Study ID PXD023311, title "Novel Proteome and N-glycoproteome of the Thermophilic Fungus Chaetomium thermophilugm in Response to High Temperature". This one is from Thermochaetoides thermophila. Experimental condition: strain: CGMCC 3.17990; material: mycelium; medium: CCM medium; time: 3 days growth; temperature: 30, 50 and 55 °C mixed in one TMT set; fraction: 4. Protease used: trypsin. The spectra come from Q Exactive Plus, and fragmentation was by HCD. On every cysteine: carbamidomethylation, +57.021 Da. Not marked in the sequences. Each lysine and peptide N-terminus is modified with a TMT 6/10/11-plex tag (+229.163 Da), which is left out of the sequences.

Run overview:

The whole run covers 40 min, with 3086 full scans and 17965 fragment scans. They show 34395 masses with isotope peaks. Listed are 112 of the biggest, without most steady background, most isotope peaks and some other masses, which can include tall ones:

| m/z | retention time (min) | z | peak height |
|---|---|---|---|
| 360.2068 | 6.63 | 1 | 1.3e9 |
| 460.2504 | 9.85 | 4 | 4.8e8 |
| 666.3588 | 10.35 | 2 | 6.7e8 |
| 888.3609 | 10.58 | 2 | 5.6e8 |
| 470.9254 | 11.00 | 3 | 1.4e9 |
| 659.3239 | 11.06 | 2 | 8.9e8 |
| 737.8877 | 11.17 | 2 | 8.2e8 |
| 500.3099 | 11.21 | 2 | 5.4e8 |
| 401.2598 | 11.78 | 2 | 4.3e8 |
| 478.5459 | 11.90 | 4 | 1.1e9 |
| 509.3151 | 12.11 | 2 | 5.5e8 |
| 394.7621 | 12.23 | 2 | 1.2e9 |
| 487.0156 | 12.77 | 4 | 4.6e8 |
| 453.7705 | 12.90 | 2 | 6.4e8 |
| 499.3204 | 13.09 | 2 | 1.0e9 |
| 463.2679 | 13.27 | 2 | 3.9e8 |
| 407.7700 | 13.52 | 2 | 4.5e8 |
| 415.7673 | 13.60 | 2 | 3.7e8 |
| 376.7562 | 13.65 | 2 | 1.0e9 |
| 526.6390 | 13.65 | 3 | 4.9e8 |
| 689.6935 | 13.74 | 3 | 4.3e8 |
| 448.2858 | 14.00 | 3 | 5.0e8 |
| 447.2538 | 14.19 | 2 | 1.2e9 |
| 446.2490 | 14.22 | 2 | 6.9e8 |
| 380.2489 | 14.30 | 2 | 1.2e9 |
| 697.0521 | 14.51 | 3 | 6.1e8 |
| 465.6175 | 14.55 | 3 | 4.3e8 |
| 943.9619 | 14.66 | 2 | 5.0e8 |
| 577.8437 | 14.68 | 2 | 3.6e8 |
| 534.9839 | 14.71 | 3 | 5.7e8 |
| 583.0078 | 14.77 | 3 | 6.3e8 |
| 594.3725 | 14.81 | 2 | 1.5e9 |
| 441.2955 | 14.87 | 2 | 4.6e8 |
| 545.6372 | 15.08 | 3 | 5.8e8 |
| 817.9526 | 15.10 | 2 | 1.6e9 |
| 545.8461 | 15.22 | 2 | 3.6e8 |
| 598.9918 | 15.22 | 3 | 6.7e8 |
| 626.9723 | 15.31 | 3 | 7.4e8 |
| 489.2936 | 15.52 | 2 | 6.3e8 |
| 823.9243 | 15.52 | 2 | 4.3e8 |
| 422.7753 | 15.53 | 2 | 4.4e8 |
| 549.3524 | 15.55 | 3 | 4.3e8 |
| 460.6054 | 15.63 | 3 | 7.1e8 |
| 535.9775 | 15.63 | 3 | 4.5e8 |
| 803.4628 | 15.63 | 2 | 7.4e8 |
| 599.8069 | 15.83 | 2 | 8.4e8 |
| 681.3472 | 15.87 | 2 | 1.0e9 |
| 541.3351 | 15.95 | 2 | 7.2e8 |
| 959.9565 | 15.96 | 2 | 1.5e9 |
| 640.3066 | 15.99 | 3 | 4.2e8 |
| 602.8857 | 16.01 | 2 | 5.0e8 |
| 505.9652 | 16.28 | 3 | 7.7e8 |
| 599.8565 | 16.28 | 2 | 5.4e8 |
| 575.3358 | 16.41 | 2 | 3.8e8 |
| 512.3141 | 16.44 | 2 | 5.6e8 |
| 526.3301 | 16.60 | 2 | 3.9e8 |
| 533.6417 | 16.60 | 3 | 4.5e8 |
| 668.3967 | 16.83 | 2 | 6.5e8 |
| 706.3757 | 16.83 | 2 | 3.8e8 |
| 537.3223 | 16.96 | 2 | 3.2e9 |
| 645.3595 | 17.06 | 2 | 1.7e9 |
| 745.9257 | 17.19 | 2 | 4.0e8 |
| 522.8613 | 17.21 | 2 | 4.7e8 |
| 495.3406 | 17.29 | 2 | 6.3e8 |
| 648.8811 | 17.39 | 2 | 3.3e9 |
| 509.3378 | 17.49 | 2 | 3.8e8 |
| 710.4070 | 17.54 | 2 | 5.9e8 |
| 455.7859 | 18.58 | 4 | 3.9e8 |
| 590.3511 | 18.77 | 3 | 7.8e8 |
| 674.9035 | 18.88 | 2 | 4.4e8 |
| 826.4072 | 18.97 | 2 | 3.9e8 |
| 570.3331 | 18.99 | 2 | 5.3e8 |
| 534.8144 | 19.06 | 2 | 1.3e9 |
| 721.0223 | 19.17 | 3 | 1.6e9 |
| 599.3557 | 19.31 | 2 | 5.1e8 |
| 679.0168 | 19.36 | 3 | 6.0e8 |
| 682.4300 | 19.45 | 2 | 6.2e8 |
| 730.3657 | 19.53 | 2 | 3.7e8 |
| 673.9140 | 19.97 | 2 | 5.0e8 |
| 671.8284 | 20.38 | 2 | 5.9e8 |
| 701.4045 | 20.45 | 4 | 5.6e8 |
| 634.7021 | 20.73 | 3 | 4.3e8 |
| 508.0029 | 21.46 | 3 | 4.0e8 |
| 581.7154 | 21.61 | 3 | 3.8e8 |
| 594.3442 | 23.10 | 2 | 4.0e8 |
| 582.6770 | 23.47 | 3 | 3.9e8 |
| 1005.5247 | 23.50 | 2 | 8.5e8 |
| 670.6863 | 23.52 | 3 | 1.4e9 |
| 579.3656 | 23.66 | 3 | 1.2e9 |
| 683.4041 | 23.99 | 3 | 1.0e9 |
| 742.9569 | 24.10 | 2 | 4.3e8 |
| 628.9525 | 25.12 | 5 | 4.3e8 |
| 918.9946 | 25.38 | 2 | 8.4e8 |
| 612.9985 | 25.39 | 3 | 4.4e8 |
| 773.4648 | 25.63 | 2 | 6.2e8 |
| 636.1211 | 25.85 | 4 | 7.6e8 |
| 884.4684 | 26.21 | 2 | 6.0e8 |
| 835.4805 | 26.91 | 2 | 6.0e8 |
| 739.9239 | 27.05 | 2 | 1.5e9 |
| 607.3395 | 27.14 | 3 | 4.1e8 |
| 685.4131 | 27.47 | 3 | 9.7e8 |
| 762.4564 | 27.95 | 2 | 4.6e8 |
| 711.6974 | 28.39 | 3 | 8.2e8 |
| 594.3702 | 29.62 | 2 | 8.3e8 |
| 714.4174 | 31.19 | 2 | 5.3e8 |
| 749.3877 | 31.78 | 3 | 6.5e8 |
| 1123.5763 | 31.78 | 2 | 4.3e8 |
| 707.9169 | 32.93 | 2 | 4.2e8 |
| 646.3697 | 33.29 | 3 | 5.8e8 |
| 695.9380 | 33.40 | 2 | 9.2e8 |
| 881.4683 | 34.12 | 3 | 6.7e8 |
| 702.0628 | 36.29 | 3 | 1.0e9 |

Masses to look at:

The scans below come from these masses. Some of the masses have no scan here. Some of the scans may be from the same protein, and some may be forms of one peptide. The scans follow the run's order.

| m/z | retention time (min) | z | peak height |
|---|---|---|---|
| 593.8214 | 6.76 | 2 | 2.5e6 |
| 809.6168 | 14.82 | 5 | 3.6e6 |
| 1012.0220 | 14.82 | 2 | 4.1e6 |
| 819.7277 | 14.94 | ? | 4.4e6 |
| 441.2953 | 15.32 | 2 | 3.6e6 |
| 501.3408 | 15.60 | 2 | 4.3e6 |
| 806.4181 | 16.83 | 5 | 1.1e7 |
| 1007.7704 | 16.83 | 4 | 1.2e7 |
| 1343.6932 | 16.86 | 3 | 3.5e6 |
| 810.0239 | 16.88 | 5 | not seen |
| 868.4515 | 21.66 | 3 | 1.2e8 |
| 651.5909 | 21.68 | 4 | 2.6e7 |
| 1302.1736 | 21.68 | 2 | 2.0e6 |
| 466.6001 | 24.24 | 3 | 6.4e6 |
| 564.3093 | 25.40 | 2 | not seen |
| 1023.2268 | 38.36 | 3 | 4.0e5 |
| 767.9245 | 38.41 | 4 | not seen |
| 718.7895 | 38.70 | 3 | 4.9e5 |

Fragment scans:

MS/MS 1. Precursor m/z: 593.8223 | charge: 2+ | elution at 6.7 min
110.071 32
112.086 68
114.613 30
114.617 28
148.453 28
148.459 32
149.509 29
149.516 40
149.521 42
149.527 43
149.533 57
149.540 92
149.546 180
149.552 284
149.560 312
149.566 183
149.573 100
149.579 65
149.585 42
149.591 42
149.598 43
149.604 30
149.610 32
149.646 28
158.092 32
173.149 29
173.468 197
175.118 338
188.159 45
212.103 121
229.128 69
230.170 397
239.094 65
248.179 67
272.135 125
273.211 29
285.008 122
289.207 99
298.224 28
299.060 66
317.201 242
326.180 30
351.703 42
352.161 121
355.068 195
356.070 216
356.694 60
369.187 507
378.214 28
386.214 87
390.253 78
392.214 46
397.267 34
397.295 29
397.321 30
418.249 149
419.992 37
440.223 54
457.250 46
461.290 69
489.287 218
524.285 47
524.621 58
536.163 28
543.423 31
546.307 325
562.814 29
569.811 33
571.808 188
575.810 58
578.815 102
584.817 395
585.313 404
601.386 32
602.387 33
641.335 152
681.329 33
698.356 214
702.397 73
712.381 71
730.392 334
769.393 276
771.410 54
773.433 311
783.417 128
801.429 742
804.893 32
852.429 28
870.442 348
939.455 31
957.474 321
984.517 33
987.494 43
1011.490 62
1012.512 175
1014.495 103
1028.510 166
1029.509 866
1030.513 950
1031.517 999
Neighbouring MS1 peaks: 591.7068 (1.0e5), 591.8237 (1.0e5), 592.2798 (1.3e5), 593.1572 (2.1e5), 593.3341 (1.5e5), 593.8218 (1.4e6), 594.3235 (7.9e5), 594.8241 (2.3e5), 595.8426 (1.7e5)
Hits: {"STAGPSAPNR": 0.99}
Protein: PPM-type phosphatase domain-containing protein (CTHT_0006930, G0RYJ6, Chaetomium thermophilum)
What each peak is: 801.43: b7, 369.19: y3-NH3, 585.31: prec-NH3++, 230.17: intact tag, 584.82: prec-H2O++, 870.44: y9, 175.12: y1, 730.39: b6, 546.31: b4, 773.43: a7, 769.39: y8, 317.20: b1, 489.29: b3, 698.36: y7, 641.34: y6, 418.25: b2, 783.42: b7-H2O, 272.14: y2-NH3, 289.21: a1, 386.21: y3, 390.25: a2, 702.40: a6, 712.38: b6-H2O, 461.29: a3, 112.09: imm. R-NH3, 440.22: y4-NH3, 457.25: y4, 681.33: y7-NH3, 158.09: y1-NH3, 852.43: y9-H2O

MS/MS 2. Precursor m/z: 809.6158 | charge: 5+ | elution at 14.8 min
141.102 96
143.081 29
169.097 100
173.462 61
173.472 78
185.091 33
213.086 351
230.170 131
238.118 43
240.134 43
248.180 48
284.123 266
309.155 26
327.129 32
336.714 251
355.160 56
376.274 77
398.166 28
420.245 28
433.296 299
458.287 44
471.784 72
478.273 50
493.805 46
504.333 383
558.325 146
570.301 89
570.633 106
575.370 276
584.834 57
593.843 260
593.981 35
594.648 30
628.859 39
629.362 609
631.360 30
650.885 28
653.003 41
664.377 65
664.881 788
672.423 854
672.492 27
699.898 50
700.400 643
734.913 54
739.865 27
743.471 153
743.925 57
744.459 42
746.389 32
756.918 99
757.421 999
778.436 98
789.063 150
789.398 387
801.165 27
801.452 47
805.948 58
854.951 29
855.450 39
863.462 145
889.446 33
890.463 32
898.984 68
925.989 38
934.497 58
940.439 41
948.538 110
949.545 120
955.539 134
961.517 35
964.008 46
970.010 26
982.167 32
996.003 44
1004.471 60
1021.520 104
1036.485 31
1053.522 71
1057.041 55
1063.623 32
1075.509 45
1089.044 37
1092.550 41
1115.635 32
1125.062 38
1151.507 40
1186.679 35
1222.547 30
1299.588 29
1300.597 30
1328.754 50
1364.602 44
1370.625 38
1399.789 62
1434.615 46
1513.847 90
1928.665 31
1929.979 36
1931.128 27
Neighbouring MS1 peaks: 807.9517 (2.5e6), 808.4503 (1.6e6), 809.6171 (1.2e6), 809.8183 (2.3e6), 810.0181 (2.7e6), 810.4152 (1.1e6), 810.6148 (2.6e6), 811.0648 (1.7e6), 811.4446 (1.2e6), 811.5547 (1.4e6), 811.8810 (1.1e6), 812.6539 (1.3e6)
Hits: {"AKQEAEAAAANPDAAAN[Deamidated]GTKDEEM[Oxidation]PDAPAAGK": 0.90}
Protein: Uncharacterized protein (CTHT_0029880, G0S8H3, Chaetomium thermophilum)
What each peak is: 757.42: b11++, 672.42: y5, 664.88: b9++, 700.40: b10++, 629.36: b8++, 504.33: y3, 213.09: internal-PD, 433.30: y2, 575.37: y4, 284.12: internal-PDA, 593.84: b7++, 336.71: y5++, 558.33: b6++, 863.46: b13++, 955.54: y8, 230.17: intact tag, 1021.52: y16-CH4SO++, 169.10: internal-AP, 141.10: internal-AP-CO, 1513.85: b11, 376.27: y1, 1053.52: y16++, 898.98: b14++, 1399.79: b10, 805.95: b12++, 934.50: b15++, 584.83: b7-H2O++, 355.16: internal-PDAA, 1057.04: y17-CH4SO++, 1328.75: b9, 478.27: y8++, 493.81: b5++, 964.01: y15-CH4SO++, 996.00: y15++, 458.29: b4++, 240.13: internal-APA, 855.45: b13-NH3++ 13C, 925.99: b15-NH3++, 1089.04: y17++, 1186.68: b7, 185.09: internal-PD-CO, 327.13: internal-NPD, 890.46: b14-NH3++, 1115.64: b6, 631.36: internal-N[Deamidated]GTK, 143.08: internal-AA, 854.95: b13-NH3++, 398.17: internal-ANPD, 970.01: b16++

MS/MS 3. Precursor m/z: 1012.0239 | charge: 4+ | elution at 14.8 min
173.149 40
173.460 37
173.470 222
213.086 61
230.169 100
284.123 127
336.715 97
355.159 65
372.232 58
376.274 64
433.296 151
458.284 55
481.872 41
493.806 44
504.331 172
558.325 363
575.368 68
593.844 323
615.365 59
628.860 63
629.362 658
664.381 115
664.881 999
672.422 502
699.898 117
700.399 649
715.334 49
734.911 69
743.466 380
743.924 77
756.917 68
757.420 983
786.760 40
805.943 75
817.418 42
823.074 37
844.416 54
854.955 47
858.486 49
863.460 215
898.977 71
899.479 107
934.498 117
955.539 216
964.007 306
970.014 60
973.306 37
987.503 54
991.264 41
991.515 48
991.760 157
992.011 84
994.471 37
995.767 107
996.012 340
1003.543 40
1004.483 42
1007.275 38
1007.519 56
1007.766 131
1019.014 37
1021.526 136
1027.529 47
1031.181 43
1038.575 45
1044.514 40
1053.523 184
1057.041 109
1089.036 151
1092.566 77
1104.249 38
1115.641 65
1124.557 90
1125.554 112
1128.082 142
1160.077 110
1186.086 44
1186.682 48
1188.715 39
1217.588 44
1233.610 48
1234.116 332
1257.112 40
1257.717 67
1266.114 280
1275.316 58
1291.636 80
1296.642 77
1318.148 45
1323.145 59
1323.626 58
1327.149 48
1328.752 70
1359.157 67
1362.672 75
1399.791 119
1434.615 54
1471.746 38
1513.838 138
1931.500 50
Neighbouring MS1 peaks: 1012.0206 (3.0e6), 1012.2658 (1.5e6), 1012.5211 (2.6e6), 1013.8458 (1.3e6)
Hits: {"AKQEAEAAAANPDAAAN[Deamidated]GTKDEEM[Oxidation]PDAPAAGK selected as M+1": 0.90}
Protein: Uncharacterized protein (CTHT_0029880, G0S8H3, Chaetomium thermophilum)
What each peak is: 664.88: b9++, 757.42: b11++, 629.36: b8++, 700.40: b10++, 672.42: y5, 743.47: y6, 558.33: b6++, 996.01: y15++, 1234.12: y21-CH4SO++, 593.84: b7++, 964.01: y15-CH4SO++, 1266.11: y21++, 955.54: y8, 863.46: b13++, 1053.52: y16++, 504.33: y3, 433.30: y2, 1089.04: y17++, 1128.08: y19-CH4SO++, 1513.84: b11, 1021.53: y16-CH4SO++, 1007.77: prec-NH3++++ 13C, 284.12: internal-PDA, 1399.79: b10, 934.50: b15++, 1160.08: y19++, 1057.04: y17-CH4SO++, 899.48: b14++ 13C, 995.77: prec-CH4SO++++, 230.17: intact tag, 336.72: y5++, 1124.56: y18++, 1092.57: y18-CH4SO++, 805.94: b12++, 898.98: b14++, 1328.75: b9, 575.37: y4, 1257.72: b8, 1115.64: b6, 355.16: internal-PDAA, 376.27: y1, 213.09: internal-PD, 970.01: b16++, 615.37: internal-KQE, 1323.15: y22++, 372.23: y6++, 1007.52: prec-NH3++++, 458.28: b4++, 844.42: y21+++, 987.50: y15-NH3++, 858.49: y7, 1186.68: b7, 1027.53: b17++, 1038.58: y9-CH4SO, 493.81: b5++, 1217.59: y20++, 1044.51: y16-H2O++, 1257.11: y21-H2O++, 1471.75: b23++, 1019.01: b17-NH3++

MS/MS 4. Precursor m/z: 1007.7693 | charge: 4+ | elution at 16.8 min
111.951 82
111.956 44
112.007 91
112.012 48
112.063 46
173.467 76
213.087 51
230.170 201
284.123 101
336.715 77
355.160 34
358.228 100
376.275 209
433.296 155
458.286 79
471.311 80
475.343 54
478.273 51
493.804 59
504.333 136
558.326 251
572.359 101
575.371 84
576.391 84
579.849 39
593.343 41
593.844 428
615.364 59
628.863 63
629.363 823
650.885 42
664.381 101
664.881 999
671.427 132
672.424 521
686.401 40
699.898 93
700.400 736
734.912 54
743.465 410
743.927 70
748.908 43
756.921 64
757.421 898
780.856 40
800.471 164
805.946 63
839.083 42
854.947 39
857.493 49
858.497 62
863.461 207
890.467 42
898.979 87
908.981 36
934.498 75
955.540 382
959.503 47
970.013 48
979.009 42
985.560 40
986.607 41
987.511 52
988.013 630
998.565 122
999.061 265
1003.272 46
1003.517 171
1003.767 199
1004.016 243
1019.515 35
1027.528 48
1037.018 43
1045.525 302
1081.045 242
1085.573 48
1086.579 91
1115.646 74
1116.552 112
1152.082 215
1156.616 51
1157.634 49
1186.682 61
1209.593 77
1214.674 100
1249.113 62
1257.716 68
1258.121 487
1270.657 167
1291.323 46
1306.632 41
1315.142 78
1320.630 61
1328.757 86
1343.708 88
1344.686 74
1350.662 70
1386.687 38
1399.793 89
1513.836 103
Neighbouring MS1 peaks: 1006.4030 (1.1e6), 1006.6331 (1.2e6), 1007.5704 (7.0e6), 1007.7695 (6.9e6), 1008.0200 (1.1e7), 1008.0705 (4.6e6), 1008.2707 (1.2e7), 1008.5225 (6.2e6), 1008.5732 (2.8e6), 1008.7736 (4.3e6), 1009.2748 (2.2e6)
Against scan 2, the neutral mass is about 15.99 Da lighter. Recurring here: scan 2's y1, y2, y3, y4, y5, y5++, y8 and y8++. Moved by the same mass, divided by the ion's charge: scan 2's y15++ to 988.01, y16++ to 1045.53, y17++ to 1081.05.
Hits: {"AKQEAEAAAANPDAAAN[Deamidated]GTKDEEMPDAPAAGK": 0.99}
Protein: Uncharacterized protein (CTHT_0029880, G0S8H3, Chaetomium thermophilum)
What each peak is: 664.88: b9++, 757.42: b11++, 629.36: b8++, 700.40: b10++, 988.01: y15++, 672.42: y5, 1258.12: y21++, 593.84: b7++, 743.47: y6, 955.54: y8, 1045.53: y16++, 558.33: b6++, 1004.02: prec-NH3++++ 13C2, 1081.05: y17++, 1152.08: y19++, 376.28: y1, 863.46: b13++, 230.17: intact tag, 1003.77: prec-NH3++++ 13C, 1003.52: prec-NH3++++, 433.30: y2, 504.33: y3, 1513.84: b11, 284.12: internal-PDA, 1086.58: y9, 1399.79: b10, 898.98: b14++, 1328.76: b9, 575.37: y4, 458.29: b4++, 1315.14: y22++, 1209.59: y20++, 336.72: y5++, 934.50: b15++, 1115.65: b6, 1350.66: y23++, 1257.72: b8, 805.95: b12++, 1249.11: y21-H2O++, 1186.68: b7, 493.80: b5++, 615.36: internal-KQE, 213.09: internal-PD, 478.27: y8++, 970.01: b16++, 1027.53: b17++, 959.50: y14++, 1003.27: prec-H2O++++, 1037.02: y16-NH3++, 748.91: b11-NH3++, 979.01: y15-H2O++, 890.47: b14-NH3++, 839.08: y21+++, 986.61: b5, 1306.63: y22-NH3++, 686.40: internal-KQEA, 854.95: b13-NH3++, 908.98: y13++, 355.16: internal-PDAA

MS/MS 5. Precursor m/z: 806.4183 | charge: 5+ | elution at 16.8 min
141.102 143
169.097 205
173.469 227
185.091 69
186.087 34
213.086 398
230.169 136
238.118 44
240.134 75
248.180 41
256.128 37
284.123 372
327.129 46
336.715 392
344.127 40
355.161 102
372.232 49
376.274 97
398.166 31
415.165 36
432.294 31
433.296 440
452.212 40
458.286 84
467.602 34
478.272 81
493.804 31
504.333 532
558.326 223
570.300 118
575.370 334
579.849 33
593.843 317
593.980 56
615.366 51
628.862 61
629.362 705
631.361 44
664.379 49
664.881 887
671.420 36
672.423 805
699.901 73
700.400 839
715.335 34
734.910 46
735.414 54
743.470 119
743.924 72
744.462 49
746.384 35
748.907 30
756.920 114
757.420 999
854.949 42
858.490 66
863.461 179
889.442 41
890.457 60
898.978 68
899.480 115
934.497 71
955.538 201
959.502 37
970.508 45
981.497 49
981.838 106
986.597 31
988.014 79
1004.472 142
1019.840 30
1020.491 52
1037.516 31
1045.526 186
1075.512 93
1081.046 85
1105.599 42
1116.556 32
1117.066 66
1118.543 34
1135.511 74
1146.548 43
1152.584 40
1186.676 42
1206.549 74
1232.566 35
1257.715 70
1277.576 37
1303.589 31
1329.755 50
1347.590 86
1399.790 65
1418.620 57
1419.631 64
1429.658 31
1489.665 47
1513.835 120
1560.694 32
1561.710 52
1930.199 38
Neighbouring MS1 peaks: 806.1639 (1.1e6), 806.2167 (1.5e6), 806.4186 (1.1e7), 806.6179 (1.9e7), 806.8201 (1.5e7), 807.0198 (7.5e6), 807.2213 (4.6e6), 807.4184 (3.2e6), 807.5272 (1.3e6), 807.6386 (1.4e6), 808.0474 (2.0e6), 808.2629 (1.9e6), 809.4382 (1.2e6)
The same neutral mass as scan 4, in a different charge state and at about the same time. Shared peaks include scan 4's y5, y5++, y8, y8++, y14++, y15++, y16++ and y17++.
Hits: {"AKQEAEAAAANPDAAAN[Deamidated]GTKDEEMPDAPAAGK": 0.90}
Protein: Uncharacterized protein (CTHT_0029880, G0S8H3, Chaetomium thermophilum)
What each peak is: 757.42: b11++, 664.88: b9++, 700.40: b10++, 672.42: y5, 629.36: b8++, 504.33: y3, 433.30: y2, 213.09: internal-PD, 336.72: y5++, 284.12: internal-PDA, 575.37: y4, 593.84: b7++, 558.33: b6++, 169.10: internal-AP, 955.54: y8, 1045.53: y16++, 863.46: b13++, 141.10: internal-AP-CO, 230.17: intact tag, 1513.84: b11, 899.48: b14++ 13C, 981.84: b23+++ 13C, 355.16: internal-PDAA, 376.27: y1, 1081.05: y17++, 458.29: b4++, 478.27: y8++, 988.01: y15++, 240.13: internal-APA, 934.50: b15++, 1257.72: b8, 185.09: internal-PD-CO, 898.98: b14++, 1117.07: y18++ 13C, 858.49: y7, 1399.79: b10, 890.46: b14-NH3++, 615.37: internal-KQE, 981.50: b23+++, 372.23: y6++, 327.13: internal-NPD, 631.36: internal-N[Deamidated]GTK, 854.95: b13-NH3++, 1186.68: b7, 452.21: internal-PDAPA, 344.13: internal-MPD, 959.50: y14++, 415.17: internal-MPDA, 186.09: internal-AN, 1116.56: y18++, 986.60: b5, 398.17: internal-ANPD, 493.80: b5++, 748.91: b11-NH3++

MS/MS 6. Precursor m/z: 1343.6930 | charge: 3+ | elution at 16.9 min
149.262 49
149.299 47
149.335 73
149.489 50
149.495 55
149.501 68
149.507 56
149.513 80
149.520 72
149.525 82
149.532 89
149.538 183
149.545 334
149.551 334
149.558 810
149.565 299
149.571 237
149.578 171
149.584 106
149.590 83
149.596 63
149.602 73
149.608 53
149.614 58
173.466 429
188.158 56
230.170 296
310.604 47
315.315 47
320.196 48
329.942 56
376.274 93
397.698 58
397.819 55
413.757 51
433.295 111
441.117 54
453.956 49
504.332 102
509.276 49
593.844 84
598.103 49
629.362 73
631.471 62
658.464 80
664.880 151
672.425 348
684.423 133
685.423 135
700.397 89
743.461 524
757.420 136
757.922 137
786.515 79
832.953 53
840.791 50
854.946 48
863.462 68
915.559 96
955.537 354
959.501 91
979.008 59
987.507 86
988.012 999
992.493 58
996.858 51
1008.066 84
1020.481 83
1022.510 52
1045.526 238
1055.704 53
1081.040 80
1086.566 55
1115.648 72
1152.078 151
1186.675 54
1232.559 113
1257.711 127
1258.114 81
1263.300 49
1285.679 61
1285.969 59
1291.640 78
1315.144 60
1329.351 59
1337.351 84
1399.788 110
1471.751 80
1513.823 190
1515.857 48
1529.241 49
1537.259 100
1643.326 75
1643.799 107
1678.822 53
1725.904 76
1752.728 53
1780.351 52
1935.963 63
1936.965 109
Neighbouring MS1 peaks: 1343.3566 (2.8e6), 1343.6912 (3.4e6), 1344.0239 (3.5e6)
Hits: {"AKQEAEAAAANPDAAAN[Deamidated]GTKDEEMPDAPAAGK selected as M+1": 0.90}
Protein: Uncharacterized protein (CTHT_0029880, G0S8H3, Chaetomium thermophilum)
What each peak is: 988.01: y15++, 743.46: y6, 955.54: y8, 672.43: y5, 230.17: intact tag, 1045.53: y16++, 1513.82: b11, 664.88: b9++, 1152.08: y19++, 757.92: b11++ 13C, 757.42: b11++, 1257.71: b8, 433.30: y2, 1399.79: b10, 504.33: y3, 1537.26: b24++, 915.56: b4, 376.27: y1, 959.50: y14++, 700.40: b10++, 593.84: b7++, 1337.35: prec-H2O+++, 1258.11: y21++, 1471.75: b23++, 1081.04: y17++, 658.46: b2, 786.52: b3, 1725.90: b13, 1643.33: b26++, 629.36: b8++, 1115.65: b6, 863.46: b13++, 1315.14: y22++, 979.01: y15-H2O++, 1086.57: y9, 1186.68: b7, 1678.82: b27++, 854.95: b13-NH3++

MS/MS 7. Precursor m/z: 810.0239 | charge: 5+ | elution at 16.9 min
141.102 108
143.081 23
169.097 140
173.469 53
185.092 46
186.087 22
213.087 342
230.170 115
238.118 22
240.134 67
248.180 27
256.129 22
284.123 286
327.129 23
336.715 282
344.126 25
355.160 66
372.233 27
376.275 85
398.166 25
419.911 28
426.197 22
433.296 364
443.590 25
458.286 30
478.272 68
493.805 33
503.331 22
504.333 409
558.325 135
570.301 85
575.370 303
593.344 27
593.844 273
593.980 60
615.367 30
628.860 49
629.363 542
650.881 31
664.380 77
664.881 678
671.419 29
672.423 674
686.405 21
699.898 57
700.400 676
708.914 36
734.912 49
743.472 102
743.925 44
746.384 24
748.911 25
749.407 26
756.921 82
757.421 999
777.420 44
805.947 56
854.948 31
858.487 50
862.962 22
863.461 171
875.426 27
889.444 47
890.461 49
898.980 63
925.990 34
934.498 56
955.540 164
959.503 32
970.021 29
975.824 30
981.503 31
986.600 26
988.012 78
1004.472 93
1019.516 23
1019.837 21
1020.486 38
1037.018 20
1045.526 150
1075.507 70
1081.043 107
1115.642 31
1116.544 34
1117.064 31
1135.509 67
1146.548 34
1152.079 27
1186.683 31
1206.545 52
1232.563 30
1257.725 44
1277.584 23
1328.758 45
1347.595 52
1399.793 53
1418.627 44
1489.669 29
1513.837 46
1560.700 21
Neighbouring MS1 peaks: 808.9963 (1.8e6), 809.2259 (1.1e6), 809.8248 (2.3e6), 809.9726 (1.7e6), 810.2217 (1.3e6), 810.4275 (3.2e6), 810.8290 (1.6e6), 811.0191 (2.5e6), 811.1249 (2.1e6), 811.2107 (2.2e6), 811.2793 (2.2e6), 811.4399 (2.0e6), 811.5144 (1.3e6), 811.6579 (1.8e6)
Hits: {"AKQEAEAAAANPDAAANGTKDEEM[Oxidation]PDAPAAGK selected as M+3": 0.90, "AKQEAEAAAANPDAAAN[Deamidated]GTKDEEM[Oxidation]PDAPAAGK selected as M+2": 0.10}
Protein: Uncharacterized protein (CTHT_0029880, G0S8H3, Chaetomium thermophilum)
What each peak is for the leading candidate: 757.42: b11++, 664.88: b9++, 700.40: b10++, 672.42: y5, 629.36: b8++, 504.33: y3, 433.30: y2, 213.09: internal-PD, 575.37: y4, 284.12: internal-PDA, 336.72: y5++, 593.84: b7++, 863.46: b13++, 955.54: y8, 169.10: internal-AP, 558.33: b6++, 230.17: intact tag, 141.10: internal-AP-CO, 376.28: y1, 478.27: y8++, 240.13: internal-APA, 355.16: internal-PDAA, 898.98: b14++, 805.95: b12++, 934.50: b15++, 1399.79: b10, 858.49: y7, 890.46: b14-NH3++, 185.09: internal-PD-CO, 1513.84: b11, 1328.76: b9, 1257.73: b8, 925.99: b15-NH3++, 493.81: b5++, 1115.64: b6, 854.95: b13-NH3++, 1186.68: b7, 615.37: internal-KQE, 458.29: b4++, 970.02: b16++, 372.23: y6++, 749.41: b11-NH3++ 13C, 986.60: b5, 398.17: internal-ANPD, 748.91: b11-NH3++, 327.13: internal-NPD, 143.08: internal-AA, 426.20: internal-PDAAA, 186.09: internal-AN, 686.41: internal-KQEA, 1019.84: y27+++

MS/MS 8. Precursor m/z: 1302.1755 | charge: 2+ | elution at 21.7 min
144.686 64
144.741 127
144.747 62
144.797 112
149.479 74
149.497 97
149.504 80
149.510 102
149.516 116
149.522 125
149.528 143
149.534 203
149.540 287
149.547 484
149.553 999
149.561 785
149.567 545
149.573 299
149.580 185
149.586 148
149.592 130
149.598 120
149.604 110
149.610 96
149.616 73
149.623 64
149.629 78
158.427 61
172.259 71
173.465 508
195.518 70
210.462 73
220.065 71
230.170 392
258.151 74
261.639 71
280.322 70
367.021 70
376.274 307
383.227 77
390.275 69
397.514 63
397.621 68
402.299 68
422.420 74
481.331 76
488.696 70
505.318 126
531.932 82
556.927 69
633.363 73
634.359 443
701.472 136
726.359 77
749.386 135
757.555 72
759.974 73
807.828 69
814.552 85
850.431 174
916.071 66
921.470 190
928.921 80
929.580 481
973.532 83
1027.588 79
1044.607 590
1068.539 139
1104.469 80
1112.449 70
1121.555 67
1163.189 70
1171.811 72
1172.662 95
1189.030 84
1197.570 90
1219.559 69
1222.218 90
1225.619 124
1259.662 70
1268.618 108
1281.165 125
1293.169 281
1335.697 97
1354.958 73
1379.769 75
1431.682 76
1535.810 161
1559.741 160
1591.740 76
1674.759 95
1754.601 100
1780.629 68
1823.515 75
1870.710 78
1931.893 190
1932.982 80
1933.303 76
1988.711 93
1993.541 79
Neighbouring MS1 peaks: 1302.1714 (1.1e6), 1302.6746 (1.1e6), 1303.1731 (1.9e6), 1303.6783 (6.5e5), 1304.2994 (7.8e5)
Hits: {"NKLDDQYAEFATDEEK": 0.99}
Protein: Uncharacterized protein (CTHT_0029880, G0S8H3, Chaetomium thermophilum)
What each peak is: 1044.61: b5, 929.58: b4, 634.36: y3, 230.17: intact tag, 376.27: y1, 1293.17: prec-H2O++, 921.47: y6, 850.43: y5, 1535.81: b9, 1559.74: y11, 1068.54: y7, 701.47: b2, 749.39: y4, 505.32: y2, 1268.62: y9, 1674.76: y12, 1172.66: b6, 1197.57: y8, 814.55: b3, 1027.59: b5-NH3, 1431.68: y10, 1121.56: y15-H2O++

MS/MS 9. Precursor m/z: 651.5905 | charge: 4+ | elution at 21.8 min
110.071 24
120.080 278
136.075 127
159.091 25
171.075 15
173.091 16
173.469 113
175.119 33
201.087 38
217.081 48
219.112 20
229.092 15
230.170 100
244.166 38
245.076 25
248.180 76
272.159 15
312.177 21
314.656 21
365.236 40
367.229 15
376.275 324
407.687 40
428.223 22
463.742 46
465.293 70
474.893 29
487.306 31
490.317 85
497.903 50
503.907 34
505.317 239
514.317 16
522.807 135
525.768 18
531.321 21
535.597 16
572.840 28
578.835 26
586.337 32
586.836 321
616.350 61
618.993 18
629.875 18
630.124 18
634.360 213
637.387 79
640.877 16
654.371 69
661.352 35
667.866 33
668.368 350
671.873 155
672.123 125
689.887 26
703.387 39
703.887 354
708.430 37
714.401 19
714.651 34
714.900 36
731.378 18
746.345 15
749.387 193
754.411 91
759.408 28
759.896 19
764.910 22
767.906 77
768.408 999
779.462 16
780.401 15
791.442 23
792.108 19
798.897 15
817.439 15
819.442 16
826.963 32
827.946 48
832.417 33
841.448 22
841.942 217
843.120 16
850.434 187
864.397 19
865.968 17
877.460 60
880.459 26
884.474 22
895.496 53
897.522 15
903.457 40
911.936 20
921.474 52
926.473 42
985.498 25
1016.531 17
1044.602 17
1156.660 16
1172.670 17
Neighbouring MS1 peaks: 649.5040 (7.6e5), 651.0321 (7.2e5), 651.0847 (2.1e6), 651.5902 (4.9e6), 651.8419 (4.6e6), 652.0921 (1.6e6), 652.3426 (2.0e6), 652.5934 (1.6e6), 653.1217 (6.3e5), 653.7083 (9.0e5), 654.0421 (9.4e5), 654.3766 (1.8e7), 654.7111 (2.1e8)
The same neutral mass as scan 8, at another charge and at about the same time. Shared peaks include that scan's b5, b6, y1, y2, y3, y4, y5 and y6.
Hits: {"NKLDDQYAEFATDEEK": 0.99}
Protein: Uncharacterized protein (CTHT_0029880, G0S8H3, Chaetomium thermophilum)
What each peak is: 768.41: b9++, 703.89: b8++, 668.37: b7++, 376.28: y1, 586.84: b6++, 120.08: imm. F, 505.32: y2, 841.94: b10++, 634.36: y3, 749.39: y4, 850.43: y5, 522.81: b5++, 136.08: imm. Y, 230.17: intact tag, 465.29: b4++, 616.35: y3-H2O, 877.46: b11++, 921.47: y6, 217.08: internal-TD, 903.46: y6-H2O, 201.09: internal-AE, 832.42: y5-H2O, 487.31: y2-H2O, 759.41: b9-H2O++, 985.50: b13++, 245.08: internal-DE, 219.11: internal-FA, 759.90: b9-NH3++, 525.77: y7-H2O++, 731.38: y4-H2O, 1172.67: b6, 1044.60: b5, 173.09: internal-AT

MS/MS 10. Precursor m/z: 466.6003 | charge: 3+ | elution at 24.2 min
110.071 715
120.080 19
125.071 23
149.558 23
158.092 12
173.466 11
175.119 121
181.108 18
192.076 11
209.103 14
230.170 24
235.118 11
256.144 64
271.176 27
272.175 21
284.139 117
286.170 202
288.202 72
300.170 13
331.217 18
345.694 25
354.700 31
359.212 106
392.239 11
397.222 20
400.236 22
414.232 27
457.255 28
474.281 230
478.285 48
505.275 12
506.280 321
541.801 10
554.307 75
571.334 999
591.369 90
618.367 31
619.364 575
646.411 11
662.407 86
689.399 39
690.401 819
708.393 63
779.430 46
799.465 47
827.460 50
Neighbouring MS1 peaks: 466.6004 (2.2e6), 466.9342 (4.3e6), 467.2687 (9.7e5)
Hits: {"EFLAHPWIR": 0.99}
Protein: Serine/threonine-protein kinase-like protein (CTHT_0055480, G0SC09, Chaetomium thermophilum)
What each peak is: 571.33: y4, 690.40: b4, 110.07: imm. H, 619.36: b3, 506.28: b2, 474.28: y3, 286.17: y4++, 175.12: y1, 284.14: internal-PW, 359.21: b1, 591.37: a3, 662.41: a4, 554.31: y4-NH3, 288.20: y2, 256.14: internal-PW-CO, 708.39: y5, 827.46: b5, 478.29: a2, 799.47: a5, 779.43: y6, 354.70: y5++, 457.26: y3-NH3, 271.18: y2-NH3, 414.23: b5++, 230.17: intact tag, 272.18: internal-WI-CO, 397.22: internal-PWI, 120.08: imm. F, 331.22: a1, 181.11: internal-AH-CO, 209.10: internal-AH, 300.17: internal-WI, 158.09: y1-NH3, 235.12: internal-HP

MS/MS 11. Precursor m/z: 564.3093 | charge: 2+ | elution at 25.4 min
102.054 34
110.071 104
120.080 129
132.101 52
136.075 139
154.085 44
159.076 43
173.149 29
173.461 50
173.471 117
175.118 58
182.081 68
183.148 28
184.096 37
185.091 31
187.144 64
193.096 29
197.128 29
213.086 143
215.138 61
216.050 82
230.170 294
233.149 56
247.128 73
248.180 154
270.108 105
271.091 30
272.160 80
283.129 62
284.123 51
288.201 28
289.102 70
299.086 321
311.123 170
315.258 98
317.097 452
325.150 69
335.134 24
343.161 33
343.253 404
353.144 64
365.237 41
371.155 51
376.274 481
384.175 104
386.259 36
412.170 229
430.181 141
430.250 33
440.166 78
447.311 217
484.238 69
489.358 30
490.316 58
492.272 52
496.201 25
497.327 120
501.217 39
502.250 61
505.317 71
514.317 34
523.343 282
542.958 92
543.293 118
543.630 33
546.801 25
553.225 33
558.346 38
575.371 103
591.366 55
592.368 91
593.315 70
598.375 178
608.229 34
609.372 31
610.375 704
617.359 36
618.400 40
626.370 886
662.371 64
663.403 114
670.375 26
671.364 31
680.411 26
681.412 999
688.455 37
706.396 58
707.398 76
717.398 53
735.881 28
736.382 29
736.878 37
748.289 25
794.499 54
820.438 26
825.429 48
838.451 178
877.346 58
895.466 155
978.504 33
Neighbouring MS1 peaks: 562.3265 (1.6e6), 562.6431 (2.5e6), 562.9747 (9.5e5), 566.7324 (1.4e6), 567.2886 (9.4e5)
Hits: {"LPGEPDGTL": 0.85, "another sequence or form": 0.15}
Protein: Cytochrome c oxidase assembly protein COX16, mitochondrial (CTHT_0014460, G0S1Q7, Chaetomium thermophilum)
What each peak is: 626.37: b4, 343.25: b1, 230.17: intact tag, 598.38: a4, 838.45: b6, 895.47: b7, 497.33: b3, 270.11: internal-PDG, 315.26: a1, 272.16: y3-H2O, 484.24: y5-H2O, 502.25: y5, 215.14: y2-H2O, 233.15: y2, 132.10: y1, 371.16: internal-PDGT, 284.12: internal-PGE, 102.05: imm. E, 553.23: internal-PGEPDG, 978.50: b8-H2O, 820.44: b6-H2O, 496.20: internal-PGEPD

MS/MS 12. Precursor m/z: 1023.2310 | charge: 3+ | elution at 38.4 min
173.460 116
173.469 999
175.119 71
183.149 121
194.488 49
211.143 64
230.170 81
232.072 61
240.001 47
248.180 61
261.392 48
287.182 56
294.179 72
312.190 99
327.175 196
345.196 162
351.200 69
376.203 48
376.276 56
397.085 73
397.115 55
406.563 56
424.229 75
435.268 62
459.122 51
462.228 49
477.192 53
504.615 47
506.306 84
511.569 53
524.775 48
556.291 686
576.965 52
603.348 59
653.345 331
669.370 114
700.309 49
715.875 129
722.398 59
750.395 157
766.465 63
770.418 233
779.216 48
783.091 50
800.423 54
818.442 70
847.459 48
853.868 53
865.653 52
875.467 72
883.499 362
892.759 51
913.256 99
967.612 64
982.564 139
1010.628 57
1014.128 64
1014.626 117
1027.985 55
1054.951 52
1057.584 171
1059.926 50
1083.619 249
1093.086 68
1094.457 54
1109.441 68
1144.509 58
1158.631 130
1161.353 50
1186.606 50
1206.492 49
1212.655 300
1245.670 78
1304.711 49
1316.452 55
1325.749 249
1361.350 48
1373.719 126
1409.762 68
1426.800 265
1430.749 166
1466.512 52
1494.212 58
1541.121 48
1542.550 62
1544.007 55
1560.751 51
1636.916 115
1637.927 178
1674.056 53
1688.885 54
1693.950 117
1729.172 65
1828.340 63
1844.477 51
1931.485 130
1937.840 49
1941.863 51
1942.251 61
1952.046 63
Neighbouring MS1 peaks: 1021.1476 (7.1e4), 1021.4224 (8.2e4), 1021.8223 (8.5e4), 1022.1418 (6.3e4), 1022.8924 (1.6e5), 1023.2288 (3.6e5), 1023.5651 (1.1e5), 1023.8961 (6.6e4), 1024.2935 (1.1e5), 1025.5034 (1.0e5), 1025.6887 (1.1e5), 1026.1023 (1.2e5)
Hits: {"DPNPPPPLTSQGPITLETVLTYAFLR selected as M+1": 0.99}
Protein: PPM-type phosphatase domain-containing protein (CTHT_0006930, G0RYJ6, Chaetomium thermophilum)
What each peak is: 556.29: b3, 883.50: y7, 653.35: b4, 1212.66: y10, 1426.80: y12, 1325.75: y11, 1083.62: y9, 770.42: y6, 1637.93: y14 13C, 1057.58: b8, 1430.75: b12, 345.20: b1, 750.40: b5, 982.56: y8, 1158.63: b9, 1373.72: b11, 183.15: internal-PL-CO, 1693.95: y15, 1636.92: y14, 669.37: y5, 312.19: internal-PLT, 506.31: y4, 230.17: intact tag, 1245.67: b10, 294.18: internal-PLT-H2O, 175.12: y1, 1409.76: y12-NH3, 211.14: internal-PL, 435.27: y3, 722.40: a5, 603.35: internal-PPPPLT, 1304.71: y24-NH3++, 847.46: b6

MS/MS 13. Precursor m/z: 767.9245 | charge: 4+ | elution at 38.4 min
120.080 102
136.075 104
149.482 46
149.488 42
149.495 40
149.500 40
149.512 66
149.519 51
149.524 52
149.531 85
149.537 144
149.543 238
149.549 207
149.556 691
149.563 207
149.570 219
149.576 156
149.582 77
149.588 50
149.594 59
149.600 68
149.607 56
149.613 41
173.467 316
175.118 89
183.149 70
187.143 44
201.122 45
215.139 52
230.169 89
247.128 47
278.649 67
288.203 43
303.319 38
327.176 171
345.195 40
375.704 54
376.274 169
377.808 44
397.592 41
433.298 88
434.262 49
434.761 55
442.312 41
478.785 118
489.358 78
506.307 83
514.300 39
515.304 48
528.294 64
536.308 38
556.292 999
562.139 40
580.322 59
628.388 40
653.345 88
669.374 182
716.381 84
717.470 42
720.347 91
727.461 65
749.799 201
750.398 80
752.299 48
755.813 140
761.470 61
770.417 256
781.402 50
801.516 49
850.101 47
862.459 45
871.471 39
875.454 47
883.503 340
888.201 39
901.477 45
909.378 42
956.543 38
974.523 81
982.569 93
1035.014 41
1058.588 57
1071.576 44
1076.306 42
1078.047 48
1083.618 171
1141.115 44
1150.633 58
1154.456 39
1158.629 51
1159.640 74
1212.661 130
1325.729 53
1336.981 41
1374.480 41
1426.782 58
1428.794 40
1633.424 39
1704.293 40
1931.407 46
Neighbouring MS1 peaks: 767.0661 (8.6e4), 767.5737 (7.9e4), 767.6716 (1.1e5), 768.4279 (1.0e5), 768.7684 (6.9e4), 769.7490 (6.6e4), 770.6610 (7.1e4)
Hits: {"DPNPPPPLTSQGPITLETVLTYAFLR selected as M+2": 0.99}
Protein: PPM-type phosphatase domain-containing protein (CTHT_0006930, G0RYJ6, Chaetomium thermophilum)
What each peak is: 556.29: b3, 883.50: y7, 770.42: y6, 669.37: y5, 1083.62: y9, 1212.66: y10, 136.08: imm. Y, 120.08: imm. F, 982.57: y8, 175.12: y1, 230.17: intact tag, 653.35: b4, 506.31: y4, 750.40: b5, 1159.64: b9 13C, 528.29: a3, 1150.63: y21-NH3++, 1426.78: y12, 1325.73: y11, 1158.63: b9, 288.20: y2, 345.20: b1

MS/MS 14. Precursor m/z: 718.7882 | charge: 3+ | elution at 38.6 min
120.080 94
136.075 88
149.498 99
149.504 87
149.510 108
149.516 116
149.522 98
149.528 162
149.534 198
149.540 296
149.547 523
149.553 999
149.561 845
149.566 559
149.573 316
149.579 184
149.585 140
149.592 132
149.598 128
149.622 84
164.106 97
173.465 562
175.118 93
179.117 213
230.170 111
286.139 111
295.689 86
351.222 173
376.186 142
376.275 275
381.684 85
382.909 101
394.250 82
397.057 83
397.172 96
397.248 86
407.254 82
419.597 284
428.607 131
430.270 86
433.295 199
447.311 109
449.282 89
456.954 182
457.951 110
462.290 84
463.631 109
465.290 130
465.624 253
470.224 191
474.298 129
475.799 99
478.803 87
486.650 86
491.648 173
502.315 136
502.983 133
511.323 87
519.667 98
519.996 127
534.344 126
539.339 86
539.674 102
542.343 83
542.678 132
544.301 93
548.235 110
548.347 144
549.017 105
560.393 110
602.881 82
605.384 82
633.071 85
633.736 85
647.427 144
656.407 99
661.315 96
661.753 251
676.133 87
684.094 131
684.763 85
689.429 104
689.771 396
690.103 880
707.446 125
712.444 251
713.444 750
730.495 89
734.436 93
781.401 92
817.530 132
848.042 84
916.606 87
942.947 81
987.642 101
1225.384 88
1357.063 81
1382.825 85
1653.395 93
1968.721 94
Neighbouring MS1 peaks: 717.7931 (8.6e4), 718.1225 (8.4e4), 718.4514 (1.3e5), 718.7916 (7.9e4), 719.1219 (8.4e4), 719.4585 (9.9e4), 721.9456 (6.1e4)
Hits: unidentified

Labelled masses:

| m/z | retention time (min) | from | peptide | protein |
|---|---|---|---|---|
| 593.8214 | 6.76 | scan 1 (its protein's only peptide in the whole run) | STAGPSAPNR | PPM-type phosphatase domain-containing protein (G0RYJ6) (rests on one peptide) |
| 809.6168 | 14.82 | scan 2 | AKQEAEAAAANPDAAAN[Deamidated]GTKDEEM[Oxidation]PDAPAAGK | Uncharacterized protein (G0S8H3) |
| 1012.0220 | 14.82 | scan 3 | AKQEAEAAAANPDAAAN[Deamidated]GTKDEEM[Oxidation]PDAPAAGK selected as M+1 | Uncharacterized protein (G0S8H3) |
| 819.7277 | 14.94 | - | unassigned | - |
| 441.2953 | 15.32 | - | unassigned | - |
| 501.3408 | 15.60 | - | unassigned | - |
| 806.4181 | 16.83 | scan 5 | AKQEAEAAAANPDAAAN[Deamidated]GTKDEEMPDAPAAGK | Uncharacterized protein (G0S8H3) |
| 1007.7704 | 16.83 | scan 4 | AKQEAEAAAANPDAAAN[Deamidated]GTKDEEMPDAPAAGK | Uncharacterized protein (G0S8H3) |
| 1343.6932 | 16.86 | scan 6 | AKQEAEAAAANPDAAAN[Deamidated]GTKDEEMPDAPAAGK selected as M+1 | Uncharacterized protein (G0S8H3) |
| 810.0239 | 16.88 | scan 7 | AKQEAEAAAANPDAAANGTKDEEM[Oxidation]PDAPAAGK selected as M+3 | Uncharacterized protein (G0S8H3) |
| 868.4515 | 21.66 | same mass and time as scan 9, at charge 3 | NKLDDQYAEFATDEEK | Uncharacterized protein (G0S8H3) |
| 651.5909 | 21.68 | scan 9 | NKLDDQYAEFATDEEK | Uncharacterized protein (G0S8H3) |
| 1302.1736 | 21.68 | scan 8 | NKLDDQYAEFATDEEK | Uncharacterized protein (G0S8H3) |
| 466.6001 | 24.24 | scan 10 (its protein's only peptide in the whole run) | EFLAHPWIR | Serine/threonine-protein kinase-like protein (G0SC09) (rests on one peptide) |
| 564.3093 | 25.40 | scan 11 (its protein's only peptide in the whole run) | LPGEPDGTL | Cytochrome c oxidase assembly protein COX16, mitochondrial (G0S1Q7) (rests on one peptide) |
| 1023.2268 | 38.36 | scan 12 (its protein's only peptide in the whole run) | DPNPPPPLTSQGPITLETVLTYAFLR selected as M+1 | PPM-type phosphatase domain-containing protein (G0RYJ6) (rests on one peptide) |
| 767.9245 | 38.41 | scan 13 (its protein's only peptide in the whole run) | DPNPPPPLTSQGPITLETVLTYAFLR selected as M+2 | PPM-type phosphatase domain-containing protein (G0RYJ6) (rests on one peptide) |
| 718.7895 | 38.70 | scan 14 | unassigned | - |

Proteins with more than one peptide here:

- Scans 1, 12 and 13: 2 peptides of PPM-type phosphatase domain-containing protein (CTHT_0006930, G0RYJ6, Chaetomium thermophilum). These scans cover residues 44-53 and 249-274 of its 462 residues.
- Scans 2, 3, 4, 5, 6, 7, 8 and 9: 2 peptides of Uncharacterized protein (CTHT_0029880, G0S8H3, Chaetomium thermophilum). These scans cover residues 610-625 and 707-738 of its 757 residues.